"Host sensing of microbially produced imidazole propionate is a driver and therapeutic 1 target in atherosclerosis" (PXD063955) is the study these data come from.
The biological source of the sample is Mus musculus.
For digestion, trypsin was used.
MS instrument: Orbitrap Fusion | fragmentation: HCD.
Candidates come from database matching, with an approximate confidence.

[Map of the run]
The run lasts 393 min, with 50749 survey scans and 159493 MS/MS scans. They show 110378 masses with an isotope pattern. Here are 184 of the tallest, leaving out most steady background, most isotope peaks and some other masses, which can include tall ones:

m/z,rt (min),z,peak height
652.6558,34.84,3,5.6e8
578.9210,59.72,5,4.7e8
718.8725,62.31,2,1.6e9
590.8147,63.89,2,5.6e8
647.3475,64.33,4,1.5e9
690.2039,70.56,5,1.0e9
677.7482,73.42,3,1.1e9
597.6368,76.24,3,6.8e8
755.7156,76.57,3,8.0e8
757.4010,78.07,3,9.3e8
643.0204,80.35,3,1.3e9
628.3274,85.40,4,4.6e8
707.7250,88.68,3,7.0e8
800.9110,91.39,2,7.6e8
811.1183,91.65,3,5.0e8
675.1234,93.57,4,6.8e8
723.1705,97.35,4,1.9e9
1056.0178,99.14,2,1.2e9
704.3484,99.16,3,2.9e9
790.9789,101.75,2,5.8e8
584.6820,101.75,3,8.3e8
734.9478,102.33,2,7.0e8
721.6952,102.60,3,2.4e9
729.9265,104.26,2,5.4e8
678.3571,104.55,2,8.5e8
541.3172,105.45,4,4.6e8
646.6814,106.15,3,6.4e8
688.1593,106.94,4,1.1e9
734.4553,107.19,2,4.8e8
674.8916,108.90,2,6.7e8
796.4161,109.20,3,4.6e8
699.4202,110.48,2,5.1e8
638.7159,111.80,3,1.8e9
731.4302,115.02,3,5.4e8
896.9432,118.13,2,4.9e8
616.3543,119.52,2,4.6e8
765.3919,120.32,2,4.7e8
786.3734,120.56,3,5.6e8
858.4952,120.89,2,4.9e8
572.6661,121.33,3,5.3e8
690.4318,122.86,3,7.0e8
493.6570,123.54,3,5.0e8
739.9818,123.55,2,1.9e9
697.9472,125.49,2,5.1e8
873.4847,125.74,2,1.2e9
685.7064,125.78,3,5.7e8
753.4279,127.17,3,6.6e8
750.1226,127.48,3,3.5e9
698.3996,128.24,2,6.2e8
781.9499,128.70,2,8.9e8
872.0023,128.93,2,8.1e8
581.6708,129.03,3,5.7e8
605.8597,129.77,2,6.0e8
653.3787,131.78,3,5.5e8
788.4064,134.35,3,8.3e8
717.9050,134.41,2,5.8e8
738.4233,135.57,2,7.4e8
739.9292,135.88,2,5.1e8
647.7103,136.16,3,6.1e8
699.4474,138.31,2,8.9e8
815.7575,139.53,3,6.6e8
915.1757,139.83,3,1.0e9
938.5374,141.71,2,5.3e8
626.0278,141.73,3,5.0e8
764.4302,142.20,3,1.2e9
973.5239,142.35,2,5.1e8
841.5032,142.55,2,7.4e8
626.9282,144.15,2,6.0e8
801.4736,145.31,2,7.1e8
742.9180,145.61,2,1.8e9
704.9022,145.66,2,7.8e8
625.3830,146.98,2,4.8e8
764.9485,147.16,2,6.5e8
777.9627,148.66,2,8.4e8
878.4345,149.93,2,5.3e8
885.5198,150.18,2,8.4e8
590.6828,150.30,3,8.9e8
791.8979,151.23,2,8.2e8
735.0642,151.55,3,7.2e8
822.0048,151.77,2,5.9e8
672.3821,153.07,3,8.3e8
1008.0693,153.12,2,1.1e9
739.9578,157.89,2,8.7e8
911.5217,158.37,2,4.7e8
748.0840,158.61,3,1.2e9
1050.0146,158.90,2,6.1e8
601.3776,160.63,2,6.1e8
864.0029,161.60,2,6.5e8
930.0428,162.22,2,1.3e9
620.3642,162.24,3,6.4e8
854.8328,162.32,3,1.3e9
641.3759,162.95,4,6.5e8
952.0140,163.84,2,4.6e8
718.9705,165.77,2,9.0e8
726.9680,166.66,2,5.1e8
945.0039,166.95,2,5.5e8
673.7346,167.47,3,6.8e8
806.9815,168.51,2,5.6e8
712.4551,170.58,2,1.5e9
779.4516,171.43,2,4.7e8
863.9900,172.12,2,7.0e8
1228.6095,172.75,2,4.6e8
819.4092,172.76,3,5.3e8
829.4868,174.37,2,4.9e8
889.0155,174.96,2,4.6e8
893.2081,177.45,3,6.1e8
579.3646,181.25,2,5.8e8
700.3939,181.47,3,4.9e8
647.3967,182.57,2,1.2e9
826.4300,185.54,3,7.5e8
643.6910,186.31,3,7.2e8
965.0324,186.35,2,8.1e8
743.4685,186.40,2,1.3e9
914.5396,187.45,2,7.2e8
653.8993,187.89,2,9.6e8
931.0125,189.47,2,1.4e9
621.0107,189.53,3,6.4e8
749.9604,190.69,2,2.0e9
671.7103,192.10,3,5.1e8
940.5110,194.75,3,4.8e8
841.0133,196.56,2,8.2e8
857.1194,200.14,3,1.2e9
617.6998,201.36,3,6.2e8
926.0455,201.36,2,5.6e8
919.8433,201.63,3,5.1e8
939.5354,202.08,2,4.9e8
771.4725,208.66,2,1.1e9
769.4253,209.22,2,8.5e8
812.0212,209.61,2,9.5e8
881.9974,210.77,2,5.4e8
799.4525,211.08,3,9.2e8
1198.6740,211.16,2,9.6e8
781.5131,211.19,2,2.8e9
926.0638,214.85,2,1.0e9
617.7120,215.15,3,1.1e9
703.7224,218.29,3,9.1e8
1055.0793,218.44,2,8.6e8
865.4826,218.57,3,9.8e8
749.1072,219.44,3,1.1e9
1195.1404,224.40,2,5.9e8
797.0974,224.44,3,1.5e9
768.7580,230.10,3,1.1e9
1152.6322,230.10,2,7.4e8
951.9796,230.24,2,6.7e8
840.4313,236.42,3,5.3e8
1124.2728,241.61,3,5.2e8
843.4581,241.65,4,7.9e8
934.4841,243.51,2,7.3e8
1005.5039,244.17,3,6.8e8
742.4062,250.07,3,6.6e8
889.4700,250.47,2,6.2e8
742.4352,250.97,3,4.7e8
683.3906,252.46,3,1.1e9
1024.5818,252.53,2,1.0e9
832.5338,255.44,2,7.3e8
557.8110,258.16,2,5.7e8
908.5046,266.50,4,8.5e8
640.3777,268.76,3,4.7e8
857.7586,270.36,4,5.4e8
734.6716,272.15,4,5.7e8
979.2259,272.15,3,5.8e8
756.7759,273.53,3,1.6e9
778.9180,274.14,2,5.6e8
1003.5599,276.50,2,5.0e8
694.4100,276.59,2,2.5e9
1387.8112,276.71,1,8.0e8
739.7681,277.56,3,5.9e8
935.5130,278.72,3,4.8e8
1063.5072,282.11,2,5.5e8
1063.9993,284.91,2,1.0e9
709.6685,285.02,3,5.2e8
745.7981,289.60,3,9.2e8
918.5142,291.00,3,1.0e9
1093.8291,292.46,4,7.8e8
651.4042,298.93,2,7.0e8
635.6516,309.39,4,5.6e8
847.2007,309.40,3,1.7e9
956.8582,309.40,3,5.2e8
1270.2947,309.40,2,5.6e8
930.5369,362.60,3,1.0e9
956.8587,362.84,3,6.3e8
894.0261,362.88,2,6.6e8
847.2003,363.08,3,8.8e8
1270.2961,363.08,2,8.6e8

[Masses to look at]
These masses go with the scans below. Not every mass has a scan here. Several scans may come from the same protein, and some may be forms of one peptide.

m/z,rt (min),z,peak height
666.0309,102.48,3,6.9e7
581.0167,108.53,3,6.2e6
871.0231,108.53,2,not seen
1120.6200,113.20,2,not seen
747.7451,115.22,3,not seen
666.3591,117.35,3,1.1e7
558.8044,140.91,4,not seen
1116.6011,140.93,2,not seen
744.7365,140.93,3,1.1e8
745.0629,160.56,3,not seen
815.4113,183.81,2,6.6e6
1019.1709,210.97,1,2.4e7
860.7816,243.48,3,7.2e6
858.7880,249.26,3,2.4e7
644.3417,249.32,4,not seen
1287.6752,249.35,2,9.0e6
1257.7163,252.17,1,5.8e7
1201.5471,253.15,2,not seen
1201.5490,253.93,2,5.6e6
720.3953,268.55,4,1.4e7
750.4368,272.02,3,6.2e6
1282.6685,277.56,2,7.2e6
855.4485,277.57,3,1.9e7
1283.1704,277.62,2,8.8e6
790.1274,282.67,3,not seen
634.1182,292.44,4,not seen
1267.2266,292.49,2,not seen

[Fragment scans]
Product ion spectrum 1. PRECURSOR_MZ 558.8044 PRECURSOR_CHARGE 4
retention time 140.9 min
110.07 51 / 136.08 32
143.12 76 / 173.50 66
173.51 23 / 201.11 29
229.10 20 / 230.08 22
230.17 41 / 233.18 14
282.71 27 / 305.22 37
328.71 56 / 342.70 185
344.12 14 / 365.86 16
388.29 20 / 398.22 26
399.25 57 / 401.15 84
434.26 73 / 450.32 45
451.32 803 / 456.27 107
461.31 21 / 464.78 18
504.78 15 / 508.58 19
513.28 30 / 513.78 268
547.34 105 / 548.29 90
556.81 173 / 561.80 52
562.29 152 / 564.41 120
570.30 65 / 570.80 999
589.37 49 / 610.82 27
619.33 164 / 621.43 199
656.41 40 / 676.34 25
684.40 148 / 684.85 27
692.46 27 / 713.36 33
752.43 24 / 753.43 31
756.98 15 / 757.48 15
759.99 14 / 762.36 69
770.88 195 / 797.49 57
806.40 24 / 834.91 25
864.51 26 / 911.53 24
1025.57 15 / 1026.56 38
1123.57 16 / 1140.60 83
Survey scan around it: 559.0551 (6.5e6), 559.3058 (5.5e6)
ID: [+304.2071]-ELHLNDNPMGDAGLK[+304.2071]
Confidence: very high
Fragment ions: 451.32 = y1, 564.41 = y2, 282.71 = y2^2+, 621.43 = y3, 692.46 = y4, 864.51 = y6, 434.26 = b1, 547.34 = b2, 684.40 = b3, 342.70 = b3^2+, 797.49 = b4, 399.25 = b4^2+, 911.53 = b5, 456.27 = b5^2+, 1026.56 = b6, 513.78 = b6^2+, 1140.60 = b7, 570.80 = b7^2+, 619.33 = b8^2+, 684.85 = b9^2+, 713.36 = b10^2+, 770.88 = b11^2+, 806.40 = b12^2+, 834.91 = b13^2+, 504.78 = b6-H2O^2+, 1123.57 = b7-NH3, 561.80 = b7-H2O^2+, 562.29 = b7-NH3^2+, 610.82 = b8-NH3^2+, 676.34 = b9-NH3^2+, 762.36 = b11-NH3^2+, 656.41 = a3, 201.11 = internal PM-CO, 229.10 = internal PM, 230.08 = internal ND, 344.12 = internal NDN, 401.15 = internal PMGD, 110.07 = imm H, 305.22 = whole tag

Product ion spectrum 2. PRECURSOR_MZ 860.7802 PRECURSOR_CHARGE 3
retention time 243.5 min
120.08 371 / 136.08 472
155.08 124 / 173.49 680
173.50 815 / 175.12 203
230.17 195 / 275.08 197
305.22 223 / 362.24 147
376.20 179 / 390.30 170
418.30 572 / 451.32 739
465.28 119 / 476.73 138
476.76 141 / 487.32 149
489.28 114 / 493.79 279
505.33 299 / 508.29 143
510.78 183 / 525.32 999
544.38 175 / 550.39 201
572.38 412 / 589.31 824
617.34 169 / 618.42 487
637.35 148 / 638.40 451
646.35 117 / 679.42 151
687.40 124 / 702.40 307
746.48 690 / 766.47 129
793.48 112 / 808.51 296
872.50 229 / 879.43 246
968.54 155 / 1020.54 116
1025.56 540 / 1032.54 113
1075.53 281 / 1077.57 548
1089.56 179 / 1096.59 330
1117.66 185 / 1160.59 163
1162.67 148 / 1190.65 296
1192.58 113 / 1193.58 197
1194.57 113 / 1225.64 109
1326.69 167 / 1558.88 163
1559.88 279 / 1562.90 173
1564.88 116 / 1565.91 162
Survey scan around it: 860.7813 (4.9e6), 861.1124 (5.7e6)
ID: [+304.2071]-LSLQNC[+57.0215]GLTEAGC[+57.0215]GILPGM[+15.9949]LR
Confidence: very high
Fragment ions: 175.12 = y1, 589.31 = y5, 702.40 = y6, 872.50 = y8, 1032.54 = y9, 1089.56 = y10, 1160.59 = y11, 418.30 = b1, 505.33 = b2, 618.42 = b3, 746.48 = b4, 1020.54 = b6, 1077.57 = b7, 1190.65 = b8, 525.32 = y5-CH4SO, 638.40 = y6-CH4SO, 808.51 = y8-CH4SO, 968.54 = y9-CH4SO, 1025.56 = y10-CH4SO, 1096.59 = y11-CH4SO, 1225.64 = y12-CH4SO, 1326.69 = y13-CH4SO, 487.32 = b2-H2O, 390.30 = a1, 1162.67 = a8, 275.08 = internal GC[+57.0215]G, 305.22 = whole tag

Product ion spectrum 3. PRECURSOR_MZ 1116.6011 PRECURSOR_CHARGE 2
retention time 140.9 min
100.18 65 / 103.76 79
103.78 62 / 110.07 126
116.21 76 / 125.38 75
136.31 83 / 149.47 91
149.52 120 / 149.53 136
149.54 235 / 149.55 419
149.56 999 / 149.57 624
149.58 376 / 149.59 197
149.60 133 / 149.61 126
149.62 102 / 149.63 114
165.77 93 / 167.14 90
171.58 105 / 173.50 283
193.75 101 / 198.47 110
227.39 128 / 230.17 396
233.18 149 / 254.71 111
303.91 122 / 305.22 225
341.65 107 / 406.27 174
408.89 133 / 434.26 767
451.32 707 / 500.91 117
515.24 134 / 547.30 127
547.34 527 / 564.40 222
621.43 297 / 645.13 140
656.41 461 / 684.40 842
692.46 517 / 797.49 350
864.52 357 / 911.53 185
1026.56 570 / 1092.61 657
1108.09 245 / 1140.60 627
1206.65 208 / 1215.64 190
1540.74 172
Same neutral mass as scan 1, in a different charge state and at about the same time. The peaks in common include that scan's b5, b6, b7, y1, y2, y3, y4 and y6.
ID: [+304.2071]-ELHLNDNPMGDAGLK[+304.2071]
Confidence: very high
Fragment ions: 451.32 = y1, 564.40 = y2, 621.43 = y3, 692.46 = y4, 864.52 = y6, 1092.61 = y8, 1206.65 = y9, 434.26 = b1, 547.34 = b2, 684.40 = b3, 797.49 = b4, 911.53 = b5, 1026.56 = b6, 1140.60 = b7, 1540.74 = b11, 406.27 = a1, 656.41 = a3, 1108.09 = p-NH3^2+, 110.07 = imm H, 305.22 = whole tag

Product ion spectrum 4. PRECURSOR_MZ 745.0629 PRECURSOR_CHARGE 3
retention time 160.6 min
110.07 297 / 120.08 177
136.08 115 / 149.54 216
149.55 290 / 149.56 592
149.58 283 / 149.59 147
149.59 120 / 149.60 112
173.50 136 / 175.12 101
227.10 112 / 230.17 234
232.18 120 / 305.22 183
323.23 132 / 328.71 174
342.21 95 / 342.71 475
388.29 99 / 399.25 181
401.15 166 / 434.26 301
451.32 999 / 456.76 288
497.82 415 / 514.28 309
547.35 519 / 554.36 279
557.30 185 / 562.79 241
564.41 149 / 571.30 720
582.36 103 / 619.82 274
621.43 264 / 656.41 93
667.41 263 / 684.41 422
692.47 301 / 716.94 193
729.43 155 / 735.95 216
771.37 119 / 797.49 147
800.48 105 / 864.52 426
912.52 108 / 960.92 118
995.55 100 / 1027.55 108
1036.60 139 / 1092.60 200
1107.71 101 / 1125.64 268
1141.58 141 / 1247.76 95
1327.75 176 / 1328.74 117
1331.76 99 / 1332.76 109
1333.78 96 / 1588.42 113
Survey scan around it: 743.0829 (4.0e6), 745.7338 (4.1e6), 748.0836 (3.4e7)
Compared with scan 1, this peptide measures about 0.98 Da heavier. The peaks in common include that scan's b3^2+, b4, b4^2+, y1, y2, y3, y4 and y6. Moved by the same mass, divided by the ion's charge: that scan's b5 to 912.52, b5^2+ to 456.76, b6 to 1027.55, b6^2+ to 514.28, b7 to 1141.58.
ID: [+304.2071]-ELHLN[+0.9840]DNPMGDAGLK[+304.2071]
Confidence: very high
Fragment ions: 451.32 = y1, 564.41 = y2, 621.43 = y3, 692.47 = y4, 864.52 = y6, 995.55 = y7, 1092.60 = y8, 434.26 = b1, 547.35 = b2, 684.41 = b3, 342.71 = b3^2+, 797.49 = b4, 399.25 = b4^2+, 912.52 = b5, 456.76 = b5^2+, 1027.55 = b6, 514.28 = b6^2+, 1141.58 = b7, 571.30 = b7^2+, 619.82 = b8^2+, 771.37 = b11^2+, 562.79 = b7-NH3^2+, 656.41 = a3, 401.15 = internal PMGD, 110.07 = imm H, 305.22 = whole tag

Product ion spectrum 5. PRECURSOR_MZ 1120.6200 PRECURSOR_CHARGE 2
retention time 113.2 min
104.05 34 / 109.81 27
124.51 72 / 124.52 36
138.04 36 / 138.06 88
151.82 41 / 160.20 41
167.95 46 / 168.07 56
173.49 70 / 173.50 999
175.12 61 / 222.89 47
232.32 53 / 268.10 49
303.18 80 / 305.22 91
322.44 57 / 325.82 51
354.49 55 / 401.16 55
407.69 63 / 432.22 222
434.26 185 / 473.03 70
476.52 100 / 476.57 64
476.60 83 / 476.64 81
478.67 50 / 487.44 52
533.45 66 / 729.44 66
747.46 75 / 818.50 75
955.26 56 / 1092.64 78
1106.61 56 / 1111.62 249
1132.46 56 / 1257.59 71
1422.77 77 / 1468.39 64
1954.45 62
ID: [+304.2071]-ELSLASNELK[+304.2071]DEGAR
Confidence: very high
Fragment ions: 175.12 = y1, 303.18 = y3, 432.22 = y4, 1092.64 = y7, 1422.77 = y10, 434.26 = b1, 747.46 = b4, 818.50 = b5, 729.44 = b4-H2O, 1111.62 = p-H2O^2+, 305.22 = whole tag

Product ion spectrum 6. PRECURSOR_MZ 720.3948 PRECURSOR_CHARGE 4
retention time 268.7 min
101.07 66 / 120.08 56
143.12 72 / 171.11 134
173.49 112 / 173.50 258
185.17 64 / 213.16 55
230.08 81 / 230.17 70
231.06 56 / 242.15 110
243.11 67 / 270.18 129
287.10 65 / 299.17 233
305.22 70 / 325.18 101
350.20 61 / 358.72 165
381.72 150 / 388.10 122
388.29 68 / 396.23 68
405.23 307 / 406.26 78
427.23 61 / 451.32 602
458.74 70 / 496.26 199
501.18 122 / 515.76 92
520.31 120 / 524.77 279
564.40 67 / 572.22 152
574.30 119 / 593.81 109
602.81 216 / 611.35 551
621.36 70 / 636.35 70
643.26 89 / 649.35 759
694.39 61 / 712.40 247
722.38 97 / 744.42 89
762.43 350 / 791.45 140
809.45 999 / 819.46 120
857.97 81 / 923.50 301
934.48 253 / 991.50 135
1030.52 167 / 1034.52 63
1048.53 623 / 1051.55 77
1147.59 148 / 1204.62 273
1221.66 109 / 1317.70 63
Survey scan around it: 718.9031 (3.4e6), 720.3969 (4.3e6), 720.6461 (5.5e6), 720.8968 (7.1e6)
ID: [+304.2071]-TNELGDGGVGLVLQGLQNPTC[+57.0215]K[+304.2071]
Confidence: very high
Fragment ions: 451.32 = y1, 611.35 = y2, 712.40 = y3, 809.45 = y4, 405.23 = y4^2+, 923.50 = y5, 1051.55 = y6, 1221.66 = y8, 406.26 = b1, 520.31 = b2, 649.35 = b3, 762.43 = b4, 819.46 = b5, 934.48 = b6, 991.50 = b7, 1048.53 = b8, 1147.59 = b9, 1204.62 = b10, 1317.70 = b11, 694.39 = y3-H2O, 791.45 = y4-H2O, 396.23 = y4-H2O^2+, 1034.52 = y6-NH3, 744.42 = b4-H2O, 1030.52 = b8-H2O, 621.36 = a3, 143.12 = internal LG-CO, 171.11 = internal LG, 185.17 = internal LV-CO, 213.16 = internal LV, 230.08 = internal GDG, 242.15 = internal LQ, 243.11 = internal QN, 270.18 = internal VGL, 287.10 = internal GDGG, 299.17 = internal LQG, 427.23 = internal QGLQ, 101.07 = imm Q, 305.22 = whole tag

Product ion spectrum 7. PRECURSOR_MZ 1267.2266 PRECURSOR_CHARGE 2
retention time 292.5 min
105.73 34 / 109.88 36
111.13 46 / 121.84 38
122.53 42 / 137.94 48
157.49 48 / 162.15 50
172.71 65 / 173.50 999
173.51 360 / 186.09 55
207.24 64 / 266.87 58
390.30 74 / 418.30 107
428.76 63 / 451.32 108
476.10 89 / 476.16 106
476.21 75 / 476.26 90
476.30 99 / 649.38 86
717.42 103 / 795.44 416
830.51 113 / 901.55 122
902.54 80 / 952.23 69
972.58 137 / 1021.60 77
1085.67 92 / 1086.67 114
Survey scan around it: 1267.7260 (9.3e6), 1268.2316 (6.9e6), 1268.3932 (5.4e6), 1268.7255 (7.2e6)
ID: [+304.2071]-LGNAGIAALC[+57.0215]PGLLLPSC[+57.0215]K[+304.2071]
Confidence: very high
Fragment ions: 451.32 = y1, 795.44 = y4, 1021.60 = y6, 418.30 = b1, 717.42 = b5, 830.51 = b6, 901.55 = b7, 972.58 = b8, 1085.67 = b9, 390.30 = a1, 1086.67 = b9 isotope

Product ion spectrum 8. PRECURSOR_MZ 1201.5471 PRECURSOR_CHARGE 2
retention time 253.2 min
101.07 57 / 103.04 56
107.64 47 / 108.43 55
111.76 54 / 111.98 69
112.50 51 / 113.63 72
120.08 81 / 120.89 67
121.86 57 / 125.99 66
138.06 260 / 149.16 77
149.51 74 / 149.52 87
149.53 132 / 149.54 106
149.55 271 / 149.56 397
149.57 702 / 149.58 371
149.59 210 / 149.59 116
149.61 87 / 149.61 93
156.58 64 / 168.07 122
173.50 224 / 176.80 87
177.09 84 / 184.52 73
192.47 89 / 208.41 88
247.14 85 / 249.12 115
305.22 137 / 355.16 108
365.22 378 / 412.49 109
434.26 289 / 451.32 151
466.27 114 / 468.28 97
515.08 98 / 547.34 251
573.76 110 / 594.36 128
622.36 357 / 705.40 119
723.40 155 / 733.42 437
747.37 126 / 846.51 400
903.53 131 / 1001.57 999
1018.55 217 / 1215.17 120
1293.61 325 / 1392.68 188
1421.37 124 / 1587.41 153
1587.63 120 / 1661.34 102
ID: [+304.2071]-ELWLGDC[+57.0215]DVTNSGC[+57.0215]SSLAN
Confidence: high
Fragment ions: 434.26 = b1, 547.34 = b2, 733.42 = b3, 846.51 = b4, 903.53 = b5, 1018.55 = b6, 1293.61 = b8, 1392.68 = b9, 305.22 = whole tag

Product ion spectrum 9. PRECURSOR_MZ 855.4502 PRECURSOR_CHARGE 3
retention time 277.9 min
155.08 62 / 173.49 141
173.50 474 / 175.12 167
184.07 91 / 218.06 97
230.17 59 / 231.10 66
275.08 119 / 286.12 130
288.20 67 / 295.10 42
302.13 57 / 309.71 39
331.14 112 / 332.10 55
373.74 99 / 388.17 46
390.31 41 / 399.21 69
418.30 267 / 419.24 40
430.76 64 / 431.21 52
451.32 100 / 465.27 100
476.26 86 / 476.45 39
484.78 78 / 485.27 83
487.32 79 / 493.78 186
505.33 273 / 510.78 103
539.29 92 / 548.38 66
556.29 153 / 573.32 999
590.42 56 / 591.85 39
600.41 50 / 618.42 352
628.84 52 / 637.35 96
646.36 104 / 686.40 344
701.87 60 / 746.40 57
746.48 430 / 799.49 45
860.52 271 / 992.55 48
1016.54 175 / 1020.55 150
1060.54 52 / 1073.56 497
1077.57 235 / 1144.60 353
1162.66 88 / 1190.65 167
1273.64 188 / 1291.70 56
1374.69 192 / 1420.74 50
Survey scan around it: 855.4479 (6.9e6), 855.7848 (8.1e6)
Compared with scan 2, the neutral mass is about 15.99 Da lighter. The peaks in common include that scan's b1, b2, b3, b4, b6, b7, b8 and y1. Moved by the same mass: that scan's y5 to 573.32, y6 to 686.40, y9 to 1016.54, y10 to 1073.56, y11 to 1144.60.
ID: [+304.2071]-LSLQNC[+57.0215]GLTEAGC[+57.0215]GILPGMLR
Confidence: very high
Fragment ions: 175.12 = y1, 288.20 = y2, 419.24 = y3, 476.26 = y4, 573.32 = y5, 686.40 = y6, 799.49 = y7, 1016.54 = y9, 1073.56 = y10, 1144.60 = y11, 1273.64 = y12, 1374.69 = y13, 418.30 = b1, 505.33 = b2, 618.42 = b3, 746.48 = b4, 860.52 = b5, 1020.55 = b6, 1077.57 = b7, 1190.65 = b8, 1291.70 = b9, 1420.74 = b10, 556.29 = y5-NH3, 487.32 = b2-H2O, 600.41 = b3-H2O, 1060.54 = b7-NH3, 390.31 = a1, 590.42 = a3, 992.55 = a6, 1162.66 = a8, 155.08 = internal PG, 218.06 = internal C[+57.0215]G, 231.10 = internal TE, 275.08 = internal NC[+57.0215], 286.12 = internal PGM, 302.13 = internal TEA, 331.14 = internal C[+57.0215]GL, 332.10 = internal NC[+57.0215]G, 388.17 = internal GC[+57.0215]GI, 399.21 = internal LPGM

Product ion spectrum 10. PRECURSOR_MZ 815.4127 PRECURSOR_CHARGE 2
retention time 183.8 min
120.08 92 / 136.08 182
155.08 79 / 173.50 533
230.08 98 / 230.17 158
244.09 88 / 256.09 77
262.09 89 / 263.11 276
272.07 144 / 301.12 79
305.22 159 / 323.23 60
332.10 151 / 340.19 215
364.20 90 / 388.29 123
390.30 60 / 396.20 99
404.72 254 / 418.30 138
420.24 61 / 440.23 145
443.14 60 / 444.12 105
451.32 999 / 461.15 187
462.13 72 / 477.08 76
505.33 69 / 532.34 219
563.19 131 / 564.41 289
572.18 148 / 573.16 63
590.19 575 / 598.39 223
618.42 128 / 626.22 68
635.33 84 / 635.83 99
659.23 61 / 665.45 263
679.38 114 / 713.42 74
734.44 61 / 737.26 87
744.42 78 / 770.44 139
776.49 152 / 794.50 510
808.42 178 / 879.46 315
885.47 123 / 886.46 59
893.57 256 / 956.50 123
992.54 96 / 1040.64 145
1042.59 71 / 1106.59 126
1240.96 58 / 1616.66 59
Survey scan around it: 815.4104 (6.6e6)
ID: [+42.0106]-SC[+57.0215]GNEFVETLK[+304.2071]
Confidence: very high
Fragment ions: 451.32 = y1, 564.41 = y2, 665.45 = y3, 794.50 = y4, 893.57 = y5, 1040.64 = y6, 461.15 = b4, 590.19 = b5, 737.26 = b6, 776.49 = y4-H2O, 272.07 = b2-H2O, 443.14 = b4-H2O, 444.12 = b4-NH3, 572.18 = b5-H2O, 573.16 = b5-NH3, 262.09 = a2, 244.09 = internal NE, 301.12 = internal GNE, 332.10 = internal C[+57.0215]GN, 120.08 = imm F, 305.22 = whole tag

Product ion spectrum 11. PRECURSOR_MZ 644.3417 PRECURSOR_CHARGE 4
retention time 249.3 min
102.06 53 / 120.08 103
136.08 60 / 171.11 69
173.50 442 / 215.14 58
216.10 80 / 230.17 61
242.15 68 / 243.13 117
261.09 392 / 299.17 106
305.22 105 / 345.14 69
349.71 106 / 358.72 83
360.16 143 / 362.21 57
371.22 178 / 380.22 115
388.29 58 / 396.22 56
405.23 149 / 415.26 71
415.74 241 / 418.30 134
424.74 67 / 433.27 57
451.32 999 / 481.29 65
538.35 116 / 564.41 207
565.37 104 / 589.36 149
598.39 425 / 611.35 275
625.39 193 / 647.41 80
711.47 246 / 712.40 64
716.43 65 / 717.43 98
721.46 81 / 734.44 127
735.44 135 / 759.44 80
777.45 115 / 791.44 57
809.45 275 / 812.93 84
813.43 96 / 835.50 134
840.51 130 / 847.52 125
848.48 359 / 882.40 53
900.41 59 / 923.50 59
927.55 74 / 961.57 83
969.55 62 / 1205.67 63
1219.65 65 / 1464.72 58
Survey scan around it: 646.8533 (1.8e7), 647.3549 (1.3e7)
Relative to scan 6, this peptide measures about 304.21 Da lighter. Shared peaks include scan 6's y1, y2, y3, y4, y4^2+ and y5. Moved by the same mass: that scan's b2 to 216.10, b3 to 345.14, b10 to 900.41.
ID: TNELGDGGVGLVLQGLQNPTC[+57.0215]K[+304.2071]
Confidence: high
Fragment ions: 451.32 = y1, 611.35 = y2, 712.40 = y3, 809.45 = y4, 405.23 = y4^2+, 923.50 = y5, 216.10 = b2, 345.14 = b3, 900.41 = b10, 791.44 = y4-H2O, 396.22 = y4-H2O^2+, 882.40 = b10-H2O, 299.17 = internal LQG, 102.06 = imm E, 305.22 = whole tag

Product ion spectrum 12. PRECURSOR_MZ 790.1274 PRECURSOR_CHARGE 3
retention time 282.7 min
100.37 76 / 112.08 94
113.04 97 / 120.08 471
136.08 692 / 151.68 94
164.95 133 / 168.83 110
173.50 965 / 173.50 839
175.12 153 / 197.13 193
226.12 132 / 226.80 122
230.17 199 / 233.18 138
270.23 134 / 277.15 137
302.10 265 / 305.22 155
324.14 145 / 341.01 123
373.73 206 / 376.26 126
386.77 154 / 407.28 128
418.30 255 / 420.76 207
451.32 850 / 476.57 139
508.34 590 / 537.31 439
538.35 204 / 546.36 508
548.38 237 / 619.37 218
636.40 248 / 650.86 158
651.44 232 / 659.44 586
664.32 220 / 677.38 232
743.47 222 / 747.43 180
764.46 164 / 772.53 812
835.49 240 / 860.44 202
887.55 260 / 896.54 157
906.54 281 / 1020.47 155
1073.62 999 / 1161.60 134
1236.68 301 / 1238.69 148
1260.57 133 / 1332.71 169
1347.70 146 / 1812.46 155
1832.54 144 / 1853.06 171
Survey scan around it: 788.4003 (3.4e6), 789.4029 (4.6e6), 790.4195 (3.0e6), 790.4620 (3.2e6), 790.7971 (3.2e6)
ID: [+304.2071]-GLALLN[+0.9840]GEYLLAAQQGK[+304.2071]
Confidence: very high
Fragment ions: 451.32 = y1, 508.34 = y2, 636.40 = y3, 764.46 = y4, 835.49 = y5, 906.54 = y6, 546.36 = b3, 659.44 = b4, 772.53 = b5, 887.55 = b6, 1073.62 = b8, 1236.68 = b9, 619.37 = y3-NH3, 747.43 = y4-NH3, 277.15 = internal YL, 302.10 = internal N[+0.9840]GE, 136.08 = imm Y, 305.22 = whole tag

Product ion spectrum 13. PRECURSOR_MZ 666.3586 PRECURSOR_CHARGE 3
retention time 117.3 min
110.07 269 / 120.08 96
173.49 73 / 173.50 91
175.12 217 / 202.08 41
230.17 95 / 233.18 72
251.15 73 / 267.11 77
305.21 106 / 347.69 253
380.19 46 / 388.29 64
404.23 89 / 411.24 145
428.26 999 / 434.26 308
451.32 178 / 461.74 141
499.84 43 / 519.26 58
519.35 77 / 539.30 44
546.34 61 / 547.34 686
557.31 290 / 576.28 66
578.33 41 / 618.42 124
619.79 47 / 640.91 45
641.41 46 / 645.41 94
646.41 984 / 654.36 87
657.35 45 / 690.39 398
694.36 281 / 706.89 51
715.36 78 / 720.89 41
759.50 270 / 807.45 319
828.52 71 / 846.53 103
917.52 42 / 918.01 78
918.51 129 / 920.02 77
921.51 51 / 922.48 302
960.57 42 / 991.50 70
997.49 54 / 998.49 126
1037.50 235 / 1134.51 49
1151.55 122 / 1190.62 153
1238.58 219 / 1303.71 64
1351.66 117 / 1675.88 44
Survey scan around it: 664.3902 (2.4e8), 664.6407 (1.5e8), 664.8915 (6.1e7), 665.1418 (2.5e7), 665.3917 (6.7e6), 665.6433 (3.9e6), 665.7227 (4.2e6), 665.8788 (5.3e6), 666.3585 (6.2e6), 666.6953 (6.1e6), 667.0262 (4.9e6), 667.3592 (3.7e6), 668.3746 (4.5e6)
ID: [+304.2071]-ELVLSNN[+0.9840]DLHEPGVR
Confidence: very high
Fragment ions: 175.12 = y1, 428.26 = y4, 557.31 = y5, 694.36 = y6, 347.69 = y6^2+, 807.45 = y7, 404.23 = y7^2+, 922.48 = y8, 461.74 = y8^2+, 1037.50 = y9, 519.26 = y9^2+, 1151.55 = y10, 576.28 = y10^2+, 1238.58 = y11, 619.79 = y11^2+, 1351.66 = y12, 434.26 = b1, 547.34 = b2, 646.41 = b3, 759.50 = b4, 846.53 = b5, 960.57 = b6, 1190.62 = b8, 1303.71 = b9, 720.89 = b10^2+, 411.24 = y4-NH3, 539.30 = y5-H2O, 1134.51 = y10-NH3, 828.52 = b5-H2O, 519.35 = a2, 618.42 = a3, 202.08 = internal SN, 251.15 = internal LH, 267.11 = internal HE, 380.19 = internal LHE, 110.07 = imm H, 305.21 = whole tag

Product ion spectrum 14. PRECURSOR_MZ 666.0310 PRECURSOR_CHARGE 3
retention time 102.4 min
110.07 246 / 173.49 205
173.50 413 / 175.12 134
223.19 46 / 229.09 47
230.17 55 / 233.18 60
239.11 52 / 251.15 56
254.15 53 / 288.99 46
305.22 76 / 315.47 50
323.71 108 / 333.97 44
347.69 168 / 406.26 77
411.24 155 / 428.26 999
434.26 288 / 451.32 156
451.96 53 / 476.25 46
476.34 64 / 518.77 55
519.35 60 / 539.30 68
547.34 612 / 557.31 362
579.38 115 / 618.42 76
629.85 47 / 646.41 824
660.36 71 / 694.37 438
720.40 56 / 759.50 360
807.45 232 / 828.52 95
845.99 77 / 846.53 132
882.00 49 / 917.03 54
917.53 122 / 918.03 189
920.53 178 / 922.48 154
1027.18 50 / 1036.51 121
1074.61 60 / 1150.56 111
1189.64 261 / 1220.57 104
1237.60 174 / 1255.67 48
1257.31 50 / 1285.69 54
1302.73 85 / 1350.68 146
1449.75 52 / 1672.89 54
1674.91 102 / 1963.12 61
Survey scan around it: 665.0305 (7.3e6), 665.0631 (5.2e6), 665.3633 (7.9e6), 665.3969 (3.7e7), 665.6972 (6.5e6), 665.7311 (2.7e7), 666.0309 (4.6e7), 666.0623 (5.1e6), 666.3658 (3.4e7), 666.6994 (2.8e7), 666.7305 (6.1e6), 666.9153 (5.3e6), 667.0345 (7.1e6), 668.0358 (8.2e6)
Compared with scan 13, this peptide measures about 0.98 Da lighter. Shared peaks include scan 13's b5, y1, y4, y5, y6, y6^2+, y7 and y8. Shifted by that mass, divided by the ion's charge: scan 13's b8 to 1189.64, b9 to 1302.73, b10^2+ to 720.40, y9 to 1036.51, y9^2+ to 518.77.
ID: [+304.2071]-ELVLSNNDLHEPGVR
Confidence: very high
Fragment ions: 175.12 = y1, 428.26 = y4, 557.31 = y5, 694.37 = y6, 347.69 = y6^2+, 807.45 = y7, 922.48 = y8, 1036.51 = y9, 518.77 = y9^2+, 1150.56 = y10, 1237.60 = y11, 1350.68 = y12, 1449.75 = y13, 434.26 = b1, 547.34 = b2, 646.41 = b3, 759.50 = b4, 846.53 = b5, 1074.61 = b7, 1189.64 = b8, 1302.73 = b9, 720.40 = b10^2+, 411.24 = y4-NH3, 539.30 = y5-H2O, 1220.57 = y11-NH3, 828.52 = b5-H2O, 406.26 = a1, 519.35 = a2, 618.42 = a3, 660.36 = p-NH3^3+, 229.09 = internal NN, 251.15 = internal LH, 254.15 = internal PGV, 110.07 = imm H, 305.22 = whole tag

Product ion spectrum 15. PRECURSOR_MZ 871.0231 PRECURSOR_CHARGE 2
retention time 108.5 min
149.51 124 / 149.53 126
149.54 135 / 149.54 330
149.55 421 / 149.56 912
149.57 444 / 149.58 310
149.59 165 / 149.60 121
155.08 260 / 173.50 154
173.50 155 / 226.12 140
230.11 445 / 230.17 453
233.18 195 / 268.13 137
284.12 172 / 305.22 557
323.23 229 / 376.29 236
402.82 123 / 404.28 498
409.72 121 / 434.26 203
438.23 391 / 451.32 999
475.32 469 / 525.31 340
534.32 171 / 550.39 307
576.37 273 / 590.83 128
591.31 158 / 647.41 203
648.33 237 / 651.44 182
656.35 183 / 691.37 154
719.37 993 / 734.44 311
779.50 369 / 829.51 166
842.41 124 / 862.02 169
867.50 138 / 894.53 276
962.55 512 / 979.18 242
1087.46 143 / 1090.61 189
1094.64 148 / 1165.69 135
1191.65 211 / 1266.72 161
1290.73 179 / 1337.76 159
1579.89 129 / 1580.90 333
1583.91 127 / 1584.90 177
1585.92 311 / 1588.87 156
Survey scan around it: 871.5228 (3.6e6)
ID: [+304.2071]-VATASLDQTVK[+304.2071]
Confidence: very high
Fragment ions: 451.32 = y1, 550.39 = y2, 651.44 = y3, 779.50 = y4, 894.53 = y5, 1094.64 = y7, 1165.69 = y8, 1266.72 = y9, 1337.76 = y10, 404.28 = b1, 475.32 = b2, 576.37 = b3, 647.41 = b4, 734.44 = b5, 962.55 = b7, 1090.61 = b8, 1191.65 = b9, 1290.73 = b10, 829.51 = b6-H2O, 376.29 = a1, 862.02 = p-H2O^2+, 305.22 = whole tag

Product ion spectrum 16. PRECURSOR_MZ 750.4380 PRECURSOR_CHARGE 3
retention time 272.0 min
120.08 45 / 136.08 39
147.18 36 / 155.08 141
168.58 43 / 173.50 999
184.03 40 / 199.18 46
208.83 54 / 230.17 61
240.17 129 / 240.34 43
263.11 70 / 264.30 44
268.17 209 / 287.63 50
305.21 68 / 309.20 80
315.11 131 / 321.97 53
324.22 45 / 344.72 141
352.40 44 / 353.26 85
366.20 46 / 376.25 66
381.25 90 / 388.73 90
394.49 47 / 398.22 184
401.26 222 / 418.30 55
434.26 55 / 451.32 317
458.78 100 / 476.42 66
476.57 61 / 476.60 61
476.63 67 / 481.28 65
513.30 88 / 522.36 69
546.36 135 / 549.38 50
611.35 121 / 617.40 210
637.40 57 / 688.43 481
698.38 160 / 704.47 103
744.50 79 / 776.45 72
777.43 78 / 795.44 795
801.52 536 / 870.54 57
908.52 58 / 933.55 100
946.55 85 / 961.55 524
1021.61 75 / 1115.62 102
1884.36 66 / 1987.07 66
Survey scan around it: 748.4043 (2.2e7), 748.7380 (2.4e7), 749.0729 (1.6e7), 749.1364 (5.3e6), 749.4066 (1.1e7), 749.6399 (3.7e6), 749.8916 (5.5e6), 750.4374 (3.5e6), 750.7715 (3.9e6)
Against scan 7, the neutral mass is about 284.15 Da lighter. The peaks in common include that scan's y1, y4 and y6. Moved by the same mass: scan 7's b6 to 546.36 (b3 here), b7 to 617.40 (b4 here), b8 to 688.43 (b5 here), b9 to 801.52 (b6 here).
ID: [+304.2071]-AGIAALC[+57.0215]PGLLLPSC[+57.0215]K[+304.2071]
Confidence: very high
Fragment ions: 451.32 = y1, 611.35 = y2, 698.38 = y3, 795.44 = y4, 398.22 = y4^2+, 908.52 = y5, 1021.61 = y6, 376.25 = b1, 546.36 = b3, 617.40 = b4, 688.43 = b5, 801.52 = b6, 961.55 = b7, 1115.62 = b9, 777.43 = y4-H2O, 933.55 = a7, 155.08 = internal PG, 268.17 = internal PGL, 315.11 = internal C[+57.0215]PG, 381.25 = internal PGLL, 305.21 = whole tag

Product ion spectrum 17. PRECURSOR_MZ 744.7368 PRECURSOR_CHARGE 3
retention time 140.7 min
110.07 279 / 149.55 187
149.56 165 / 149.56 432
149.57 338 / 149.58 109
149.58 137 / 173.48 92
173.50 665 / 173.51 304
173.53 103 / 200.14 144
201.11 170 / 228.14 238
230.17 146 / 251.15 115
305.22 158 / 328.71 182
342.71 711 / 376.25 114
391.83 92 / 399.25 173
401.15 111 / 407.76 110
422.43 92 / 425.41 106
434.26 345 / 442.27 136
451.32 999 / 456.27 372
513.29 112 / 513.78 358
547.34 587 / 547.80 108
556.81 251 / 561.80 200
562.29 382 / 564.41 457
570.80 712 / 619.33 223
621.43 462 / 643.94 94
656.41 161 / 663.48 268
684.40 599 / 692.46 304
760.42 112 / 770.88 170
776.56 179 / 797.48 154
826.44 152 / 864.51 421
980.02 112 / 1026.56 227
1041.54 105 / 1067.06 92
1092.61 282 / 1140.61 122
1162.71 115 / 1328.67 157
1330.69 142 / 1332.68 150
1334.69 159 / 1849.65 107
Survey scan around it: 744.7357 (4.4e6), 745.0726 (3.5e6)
Same neutral mass as scan 1, at another charge and at about the same time. Recurring here: that scan's b7^2+, b8^2+, b11^2+, y1, y2, y3, y4 and y6.
ID: [+304.2071]-ELHLNDNPMGDAGLK[+304.2071]
Confidence: very high
Fragment ions: 451.32 = y1, 564.41 = y2, 621.43 = y3, 692.46 = y4, 864.51 = y6, 1092.61 = y8, 434.26 = b1, 547.34 = b2, 684.40 = b3, 342.71 = b3^2+, 797.48 = b4, 399.25 = b4^2+, 456.27 = b5^2+, 1026.56 = b6, 513.78 = b6^2+, 1140.61 = b7, 570.80 = b7^2+, 619.33 = b8^2+, 770.88 = b11^2+, 561.80 = b7-H2O^2+, 562.29 = b7-NH3^2+, 656.41 = a3, 200.14 = internal LN-CO, 228.14 = internal LN, 251.15 = internal LH, 110.07 = imm H, 305.22 = whole tag

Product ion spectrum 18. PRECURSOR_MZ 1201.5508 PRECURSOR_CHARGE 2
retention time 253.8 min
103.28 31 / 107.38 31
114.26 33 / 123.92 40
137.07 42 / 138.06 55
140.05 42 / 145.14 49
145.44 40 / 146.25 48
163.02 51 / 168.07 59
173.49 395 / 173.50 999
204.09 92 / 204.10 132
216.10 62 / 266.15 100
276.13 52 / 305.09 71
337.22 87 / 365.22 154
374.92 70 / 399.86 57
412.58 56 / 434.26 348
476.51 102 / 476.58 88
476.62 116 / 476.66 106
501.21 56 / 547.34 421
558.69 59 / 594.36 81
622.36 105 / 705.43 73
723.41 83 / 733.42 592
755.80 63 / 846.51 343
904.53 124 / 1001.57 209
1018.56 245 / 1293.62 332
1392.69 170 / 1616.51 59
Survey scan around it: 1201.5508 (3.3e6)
The same precursor as scan 8. Shared peaks include that scan's b1, b2, b3, b4, b6, b8 and b9.
ID: [+304.2071]-ELWLGDC[+57.0215]DVTNSGC[+57.0215]SSLAN
Confidence: high
Fragment ions: 204.10 = y2, 434.26 = b1, 547.34 = b2, 733.42 = b3, 846.51 = b4, 1018.56 = b6, 1293.62 = b8, 1392.69 = b9, 705.43 = a3, 216.10 = internal TN, 305.09 = internal SGC[+57.0215]

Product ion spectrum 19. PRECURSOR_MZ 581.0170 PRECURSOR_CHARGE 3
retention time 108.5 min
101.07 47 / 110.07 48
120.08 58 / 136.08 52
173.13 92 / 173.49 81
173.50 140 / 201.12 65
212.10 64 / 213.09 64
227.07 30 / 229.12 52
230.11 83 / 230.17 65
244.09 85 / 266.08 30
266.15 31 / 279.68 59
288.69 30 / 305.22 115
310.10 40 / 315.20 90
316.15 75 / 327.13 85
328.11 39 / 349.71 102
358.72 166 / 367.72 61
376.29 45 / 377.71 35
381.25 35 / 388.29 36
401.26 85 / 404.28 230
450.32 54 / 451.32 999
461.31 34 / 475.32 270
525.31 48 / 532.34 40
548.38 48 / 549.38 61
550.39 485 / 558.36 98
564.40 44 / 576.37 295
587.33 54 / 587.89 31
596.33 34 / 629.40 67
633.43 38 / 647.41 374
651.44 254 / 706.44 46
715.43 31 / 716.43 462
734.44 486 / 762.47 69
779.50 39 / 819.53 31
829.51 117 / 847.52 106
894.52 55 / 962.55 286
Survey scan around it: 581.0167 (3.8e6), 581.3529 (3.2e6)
Same neutral mass as scan 15, at another charge and at about the same time. The peaks in common include that scan's b4, b5, b7, y1, y2, y3, y4 and y5.
ID: [+304.2071]-VATASLDQTVK[+304.2071]
Confidence: very high
Fragment ions: 451.32 = y1, 550.39 = y2, 651.44 = y3, 779.50 = y4, 894.52 = y5, 404.28 = b1, 475.32 = b2, 576.37 = b3, 647.41 = b4, 734.44 = b5, 847.52 = b6, 962.55 = b7, 633.43 = y3-H2O, 762.47 = y4-NH3, 381.25 = y4-H2O^2+, 558.36 = b3-H2O, 629.40 = b4-H2O, 716.43 = b5-H2O, 829.51 = b6-H2O, 376.29 = a1, 548.38 = a3, 706.44 = a5, 819.53 = a6, 173.13 = internal SL-CO, 201.12 = internal SL, 212.10 = internal QT-H2O, 229.12 = internal LD, 230.11 = internal QT, 244.09 = internal DQ, 316.15 = internal SLD, 101.07 = imm Q, 305.22 = whole tag

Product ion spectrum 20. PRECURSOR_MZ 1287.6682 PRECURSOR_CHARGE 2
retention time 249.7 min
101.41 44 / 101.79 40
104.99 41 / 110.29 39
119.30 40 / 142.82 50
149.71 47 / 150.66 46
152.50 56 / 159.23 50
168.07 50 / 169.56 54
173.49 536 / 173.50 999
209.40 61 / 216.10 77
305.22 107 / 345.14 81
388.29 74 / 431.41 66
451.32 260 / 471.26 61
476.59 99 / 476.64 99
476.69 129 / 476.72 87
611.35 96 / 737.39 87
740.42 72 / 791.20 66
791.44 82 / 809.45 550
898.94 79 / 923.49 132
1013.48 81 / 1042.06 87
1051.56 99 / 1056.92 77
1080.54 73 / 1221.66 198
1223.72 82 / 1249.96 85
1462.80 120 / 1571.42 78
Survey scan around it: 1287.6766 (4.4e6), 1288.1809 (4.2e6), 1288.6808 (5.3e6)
The same neutral mass as scan 11, in a different charge state and at about the same time. The peaks in common include that scan's b2, b3, y1, y2, y4 and y5.
ID: TNELGDGGVGLVLQGLQNPTC[+57.0215]K[+304.2071]
Confidence: high
Fragment ions: 451.32 = y1, 611.35 = y2, 809.45 = y4, 923.49 = y5, 1051.56 = y6, 1221.66 = y8, 1462.80 = y10, 216.10 = b2, 345.14 = b3, 1013.48 = b11, 791.44 = y4-H2O, 305.22 = whole tag

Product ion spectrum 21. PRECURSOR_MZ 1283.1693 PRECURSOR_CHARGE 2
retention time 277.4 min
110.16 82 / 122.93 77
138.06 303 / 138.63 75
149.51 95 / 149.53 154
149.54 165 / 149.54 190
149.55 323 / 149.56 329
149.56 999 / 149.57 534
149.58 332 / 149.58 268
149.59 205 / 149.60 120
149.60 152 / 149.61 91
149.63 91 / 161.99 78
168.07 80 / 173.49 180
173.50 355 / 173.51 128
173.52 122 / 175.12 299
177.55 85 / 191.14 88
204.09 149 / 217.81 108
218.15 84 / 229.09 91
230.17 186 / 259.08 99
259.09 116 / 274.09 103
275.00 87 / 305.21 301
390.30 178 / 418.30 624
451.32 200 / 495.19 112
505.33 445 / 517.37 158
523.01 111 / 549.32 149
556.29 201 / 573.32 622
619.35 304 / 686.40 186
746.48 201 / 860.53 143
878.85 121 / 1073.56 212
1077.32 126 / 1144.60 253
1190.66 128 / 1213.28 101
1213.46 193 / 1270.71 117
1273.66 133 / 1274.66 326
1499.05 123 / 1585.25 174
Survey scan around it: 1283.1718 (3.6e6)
ID: [+304.2071]-LSLQNC[+57.0215]GLTEAGC[+57.0215]GILPGMLR picked at isotope +1
Confidence: very high
Fragment ions: 175.12 = y1, 573.32 = y5, 686.40 = y6, 1073.56 = y10, 1144.60 = y11, 1273.66 = y12, 418.30 = b1, 505.33 = b2, 746.48 = b4, 860.53 = b5, 1190.66 = b8, 556.29 = y5-NH3, 1274.66 = b9-NH3, 390.30 = a1, 305.21 = whole tag

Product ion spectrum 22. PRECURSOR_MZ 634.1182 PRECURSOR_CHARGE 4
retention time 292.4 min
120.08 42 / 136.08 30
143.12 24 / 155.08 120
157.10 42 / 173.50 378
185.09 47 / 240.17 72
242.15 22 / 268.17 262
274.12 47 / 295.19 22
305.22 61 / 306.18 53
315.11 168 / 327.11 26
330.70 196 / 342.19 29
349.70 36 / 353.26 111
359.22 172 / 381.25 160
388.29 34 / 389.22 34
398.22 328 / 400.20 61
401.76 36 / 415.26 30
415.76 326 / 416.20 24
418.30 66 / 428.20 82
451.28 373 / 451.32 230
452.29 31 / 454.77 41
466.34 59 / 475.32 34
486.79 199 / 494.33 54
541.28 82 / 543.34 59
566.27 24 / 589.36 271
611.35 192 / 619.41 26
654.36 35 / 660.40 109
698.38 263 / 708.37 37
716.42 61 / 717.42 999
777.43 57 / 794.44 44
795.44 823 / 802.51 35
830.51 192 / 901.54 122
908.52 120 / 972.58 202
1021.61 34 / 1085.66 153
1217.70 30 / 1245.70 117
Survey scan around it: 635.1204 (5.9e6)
The same neutral mass as scan 7, in a different charge state and at about the same time. The peaks in common include scan 7's b5, b6, b7, b8, b9, y1, y4 and y6.
ID: [+304.2071]-LGNAGIAALC[+57.0215]PGLLLPSC[+57.0215]K[+304.2071]
Confidence: very high
Fragment ions: 451.32 = y1, 611.35 = y2, 306.18 = y2^2+, 698.38 = y3, 349.70 = y3^2+, 795.44 = y4, 398.22 = y4^2+, 908.52 = y5, 454.77 = y5^2+, 1021.61 = y6, 418.30 = b1, 475.32 = b2, 589.36 = b3, 660.40 = b4, 717.42 = b5, 830.51 = b6, 901.54 = b7, 972.58 = b8, 1085.66 = b9, 1245.70 = b10, 777.43 = y4-H2O, 389.22 = y4-H2O^2+, 802.51 = a6, 1217.70 = a10, 155.08 = internal PG, 157.10 = internal PS-CO, 185.09 = internal PS, 242.15 = internal AGI, 268.17 = internal PGL, 274.12 = internal LC[+57.0215], 315.11 = internal C[+57.0215]PG, 381.25 = internal PGLL, 416.20 = internal AALC[+57.0215], 428.20 = internal LC[+57.0215]PG, 494.33 = internal PGLLL, 305.22 = whole tag

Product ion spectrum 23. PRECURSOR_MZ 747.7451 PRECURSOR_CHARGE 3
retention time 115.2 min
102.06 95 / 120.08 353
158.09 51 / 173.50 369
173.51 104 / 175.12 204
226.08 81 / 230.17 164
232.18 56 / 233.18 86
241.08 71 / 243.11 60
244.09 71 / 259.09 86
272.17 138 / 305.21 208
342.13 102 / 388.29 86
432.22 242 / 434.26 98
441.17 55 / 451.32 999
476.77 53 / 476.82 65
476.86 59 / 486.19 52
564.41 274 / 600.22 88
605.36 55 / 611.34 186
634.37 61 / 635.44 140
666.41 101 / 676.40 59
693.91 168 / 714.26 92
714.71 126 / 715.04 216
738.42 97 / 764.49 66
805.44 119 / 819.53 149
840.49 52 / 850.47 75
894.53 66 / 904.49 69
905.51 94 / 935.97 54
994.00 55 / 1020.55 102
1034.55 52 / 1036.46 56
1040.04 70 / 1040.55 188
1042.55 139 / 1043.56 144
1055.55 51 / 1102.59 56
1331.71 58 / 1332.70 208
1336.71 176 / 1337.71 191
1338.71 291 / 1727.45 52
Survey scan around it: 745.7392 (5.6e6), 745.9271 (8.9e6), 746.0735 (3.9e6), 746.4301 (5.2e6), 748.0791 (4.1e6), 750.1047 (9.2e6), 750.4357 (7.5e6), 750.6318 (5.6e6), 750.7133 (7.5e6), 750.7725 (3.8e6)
Against scan 5, this peptide measures about 0.99 Da heavier. Recurring here: that scan's b1, y1 and y4.
ID: [+304.2071]-ELSLASN[+0.9840]ELK[+304.2071]DEGAR
Confidence: moderate
Fragment ions: 175.12 = y1, 432.22 = y4, 611.34 = y8^2+, 1336.71 = y9, 904.49 = y14^2+, 434.26 = b1, 634.37 = b3, 1020.55 = b7, 158.09 = y1-NH3, 102.06 = imm E, 305.21 = whole tag, 1337.71 = y9 isotope, 1338.71 = y9 2nd isotope

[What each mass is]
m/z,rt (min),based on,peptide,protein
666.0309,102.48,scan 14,[+304.2071]-ELVLSNNDLHEPGVR,Rnh1
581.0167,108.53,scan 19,[+304.2071]-VATASLDQTVK[+304.2071],Wdr18
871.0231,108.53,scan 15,[+304.2071]-VATASLDQTVK[+304.2071],Wdr18
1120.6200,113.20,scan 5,[+304.2071]-ELSLASNELK[+304.2071]DEGAR,Rnh1
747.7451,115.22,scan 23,[+304.2071]-ELSLASN[+0.9840]ELK[+304.2071]DEGAR (uncertain),"Rnh1, if the peptide is right"
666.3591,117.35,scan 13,[+304.2071]-ELVLSNN[+0.9840]DLHEPGVR,Rnh1
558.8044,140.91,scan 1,[+304.2071]-ELHLNDNPMGDAGLK[+304.2071],Rnh1
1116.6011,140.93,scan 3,[+304.2071]-ELHLNDNPMGDAGLK[+304.2071],Rnh1
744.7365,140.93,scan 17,[+304.2071]-ELHLNDNPMGDAGLK[+304.2071],Rnh1
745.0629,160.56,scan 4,[+304.2071]-ELHLN[+0.9840]DNPMGDAGLK[+304.2071],Rnh1
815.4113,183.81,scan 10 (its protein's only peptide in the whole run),[+42.0106]-SC[+57.0215]GNEFVETLK[+304.2071],Haus3 (rests on one peptide)
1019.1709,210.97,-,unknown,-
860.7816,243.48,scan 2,[+304.2071]-LSLQNC[+57.0215]GLTEAGC[+57.0215]GILPGM[+15.9949]LR,Rnh1
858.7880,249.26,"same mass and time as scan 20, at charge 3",TNELGDGGVGLVLQGLQNPTC[+57.0215]K[+304.2071],Rnh1
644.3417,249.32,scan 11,TNELGDGGVGLVLQGLQNPTC[+57.0215]K[+304.2071],Rnh1
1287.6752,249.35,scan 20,TNELGDGGVGLVLQGLQNPTC[+57.0215]K[+304.2071],Rnh1
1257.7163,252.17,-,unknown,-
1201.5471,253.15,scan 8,[+304.2071]-ELWLGDC[+57.0215]DVTNSGC[+57.0215]SSLAN,Rnh1
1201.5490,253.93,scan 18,[+304.2071]-ELWLGDC[+57.0215]DVTNSGC[+57.0215]SSLAN,Rnh1
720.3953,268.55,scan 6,[+304.2071]-TNELGDGGVGLVLQGLQNPTC[+57.0215]K[+304.2071],Rnh1
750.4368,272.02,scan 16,[+304.2071]-AGIAALC[+57.0215]PGLLLPSC[+57.0215]K[+304.2071],Rnh1
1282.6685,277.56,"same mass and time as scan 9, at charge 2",[+304.2071]-LSLQNC[+57.0215]GLTEAGC[+57.0215]GILPGMLR,Rnh1
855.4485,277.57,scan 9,[+304.2071]-LSLQNC[+57.0215]GLTEAGC[+57.0215]GILPGMLR,Rnh1
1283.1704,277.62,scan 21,[+304.2071]-LSLQNC[+57.0215]GLTEAGC[+57.0215]GILPGMLR picked at isotope +1,Rnh1
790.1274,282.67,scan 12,[+304.2071]-GLALLN[+0.9840]GEYLLAAQQGK[+304.2071],Wdr18
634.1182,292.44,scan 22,[+304.2071]-LGNAGIAALC[+57.0215]PGLLLPSC[+57.0215]K[+304.2071],Rnh1
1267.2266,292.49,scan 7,[+304.2071]-LGNAGIAALC[+57.0215]PGLLLPSC[+57.0215]K[+304.2071],Rnh1

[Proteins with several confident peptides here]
- Scans 1, 2, 3, 4, 5, 6, 7, 8, 9, 11, 13, 14, 16, 17, 18, 20, 21 and 22: 8 peptides of Ribonuclease inhibitor (Rnh1, Q91VI7). These scans cover residues 60-81, 85-105, 112-126, 169-183, 234-252, 283-297 and 369-387 of its 456 residues. Scan 23 may belong here too.
- Scans 12, 15 and 19: 2 peptides of WD repeat-containing protein 18 (Wdr18, Q4VBE8). These scans cover residues 43-59 and 189-199 of its 431 residues.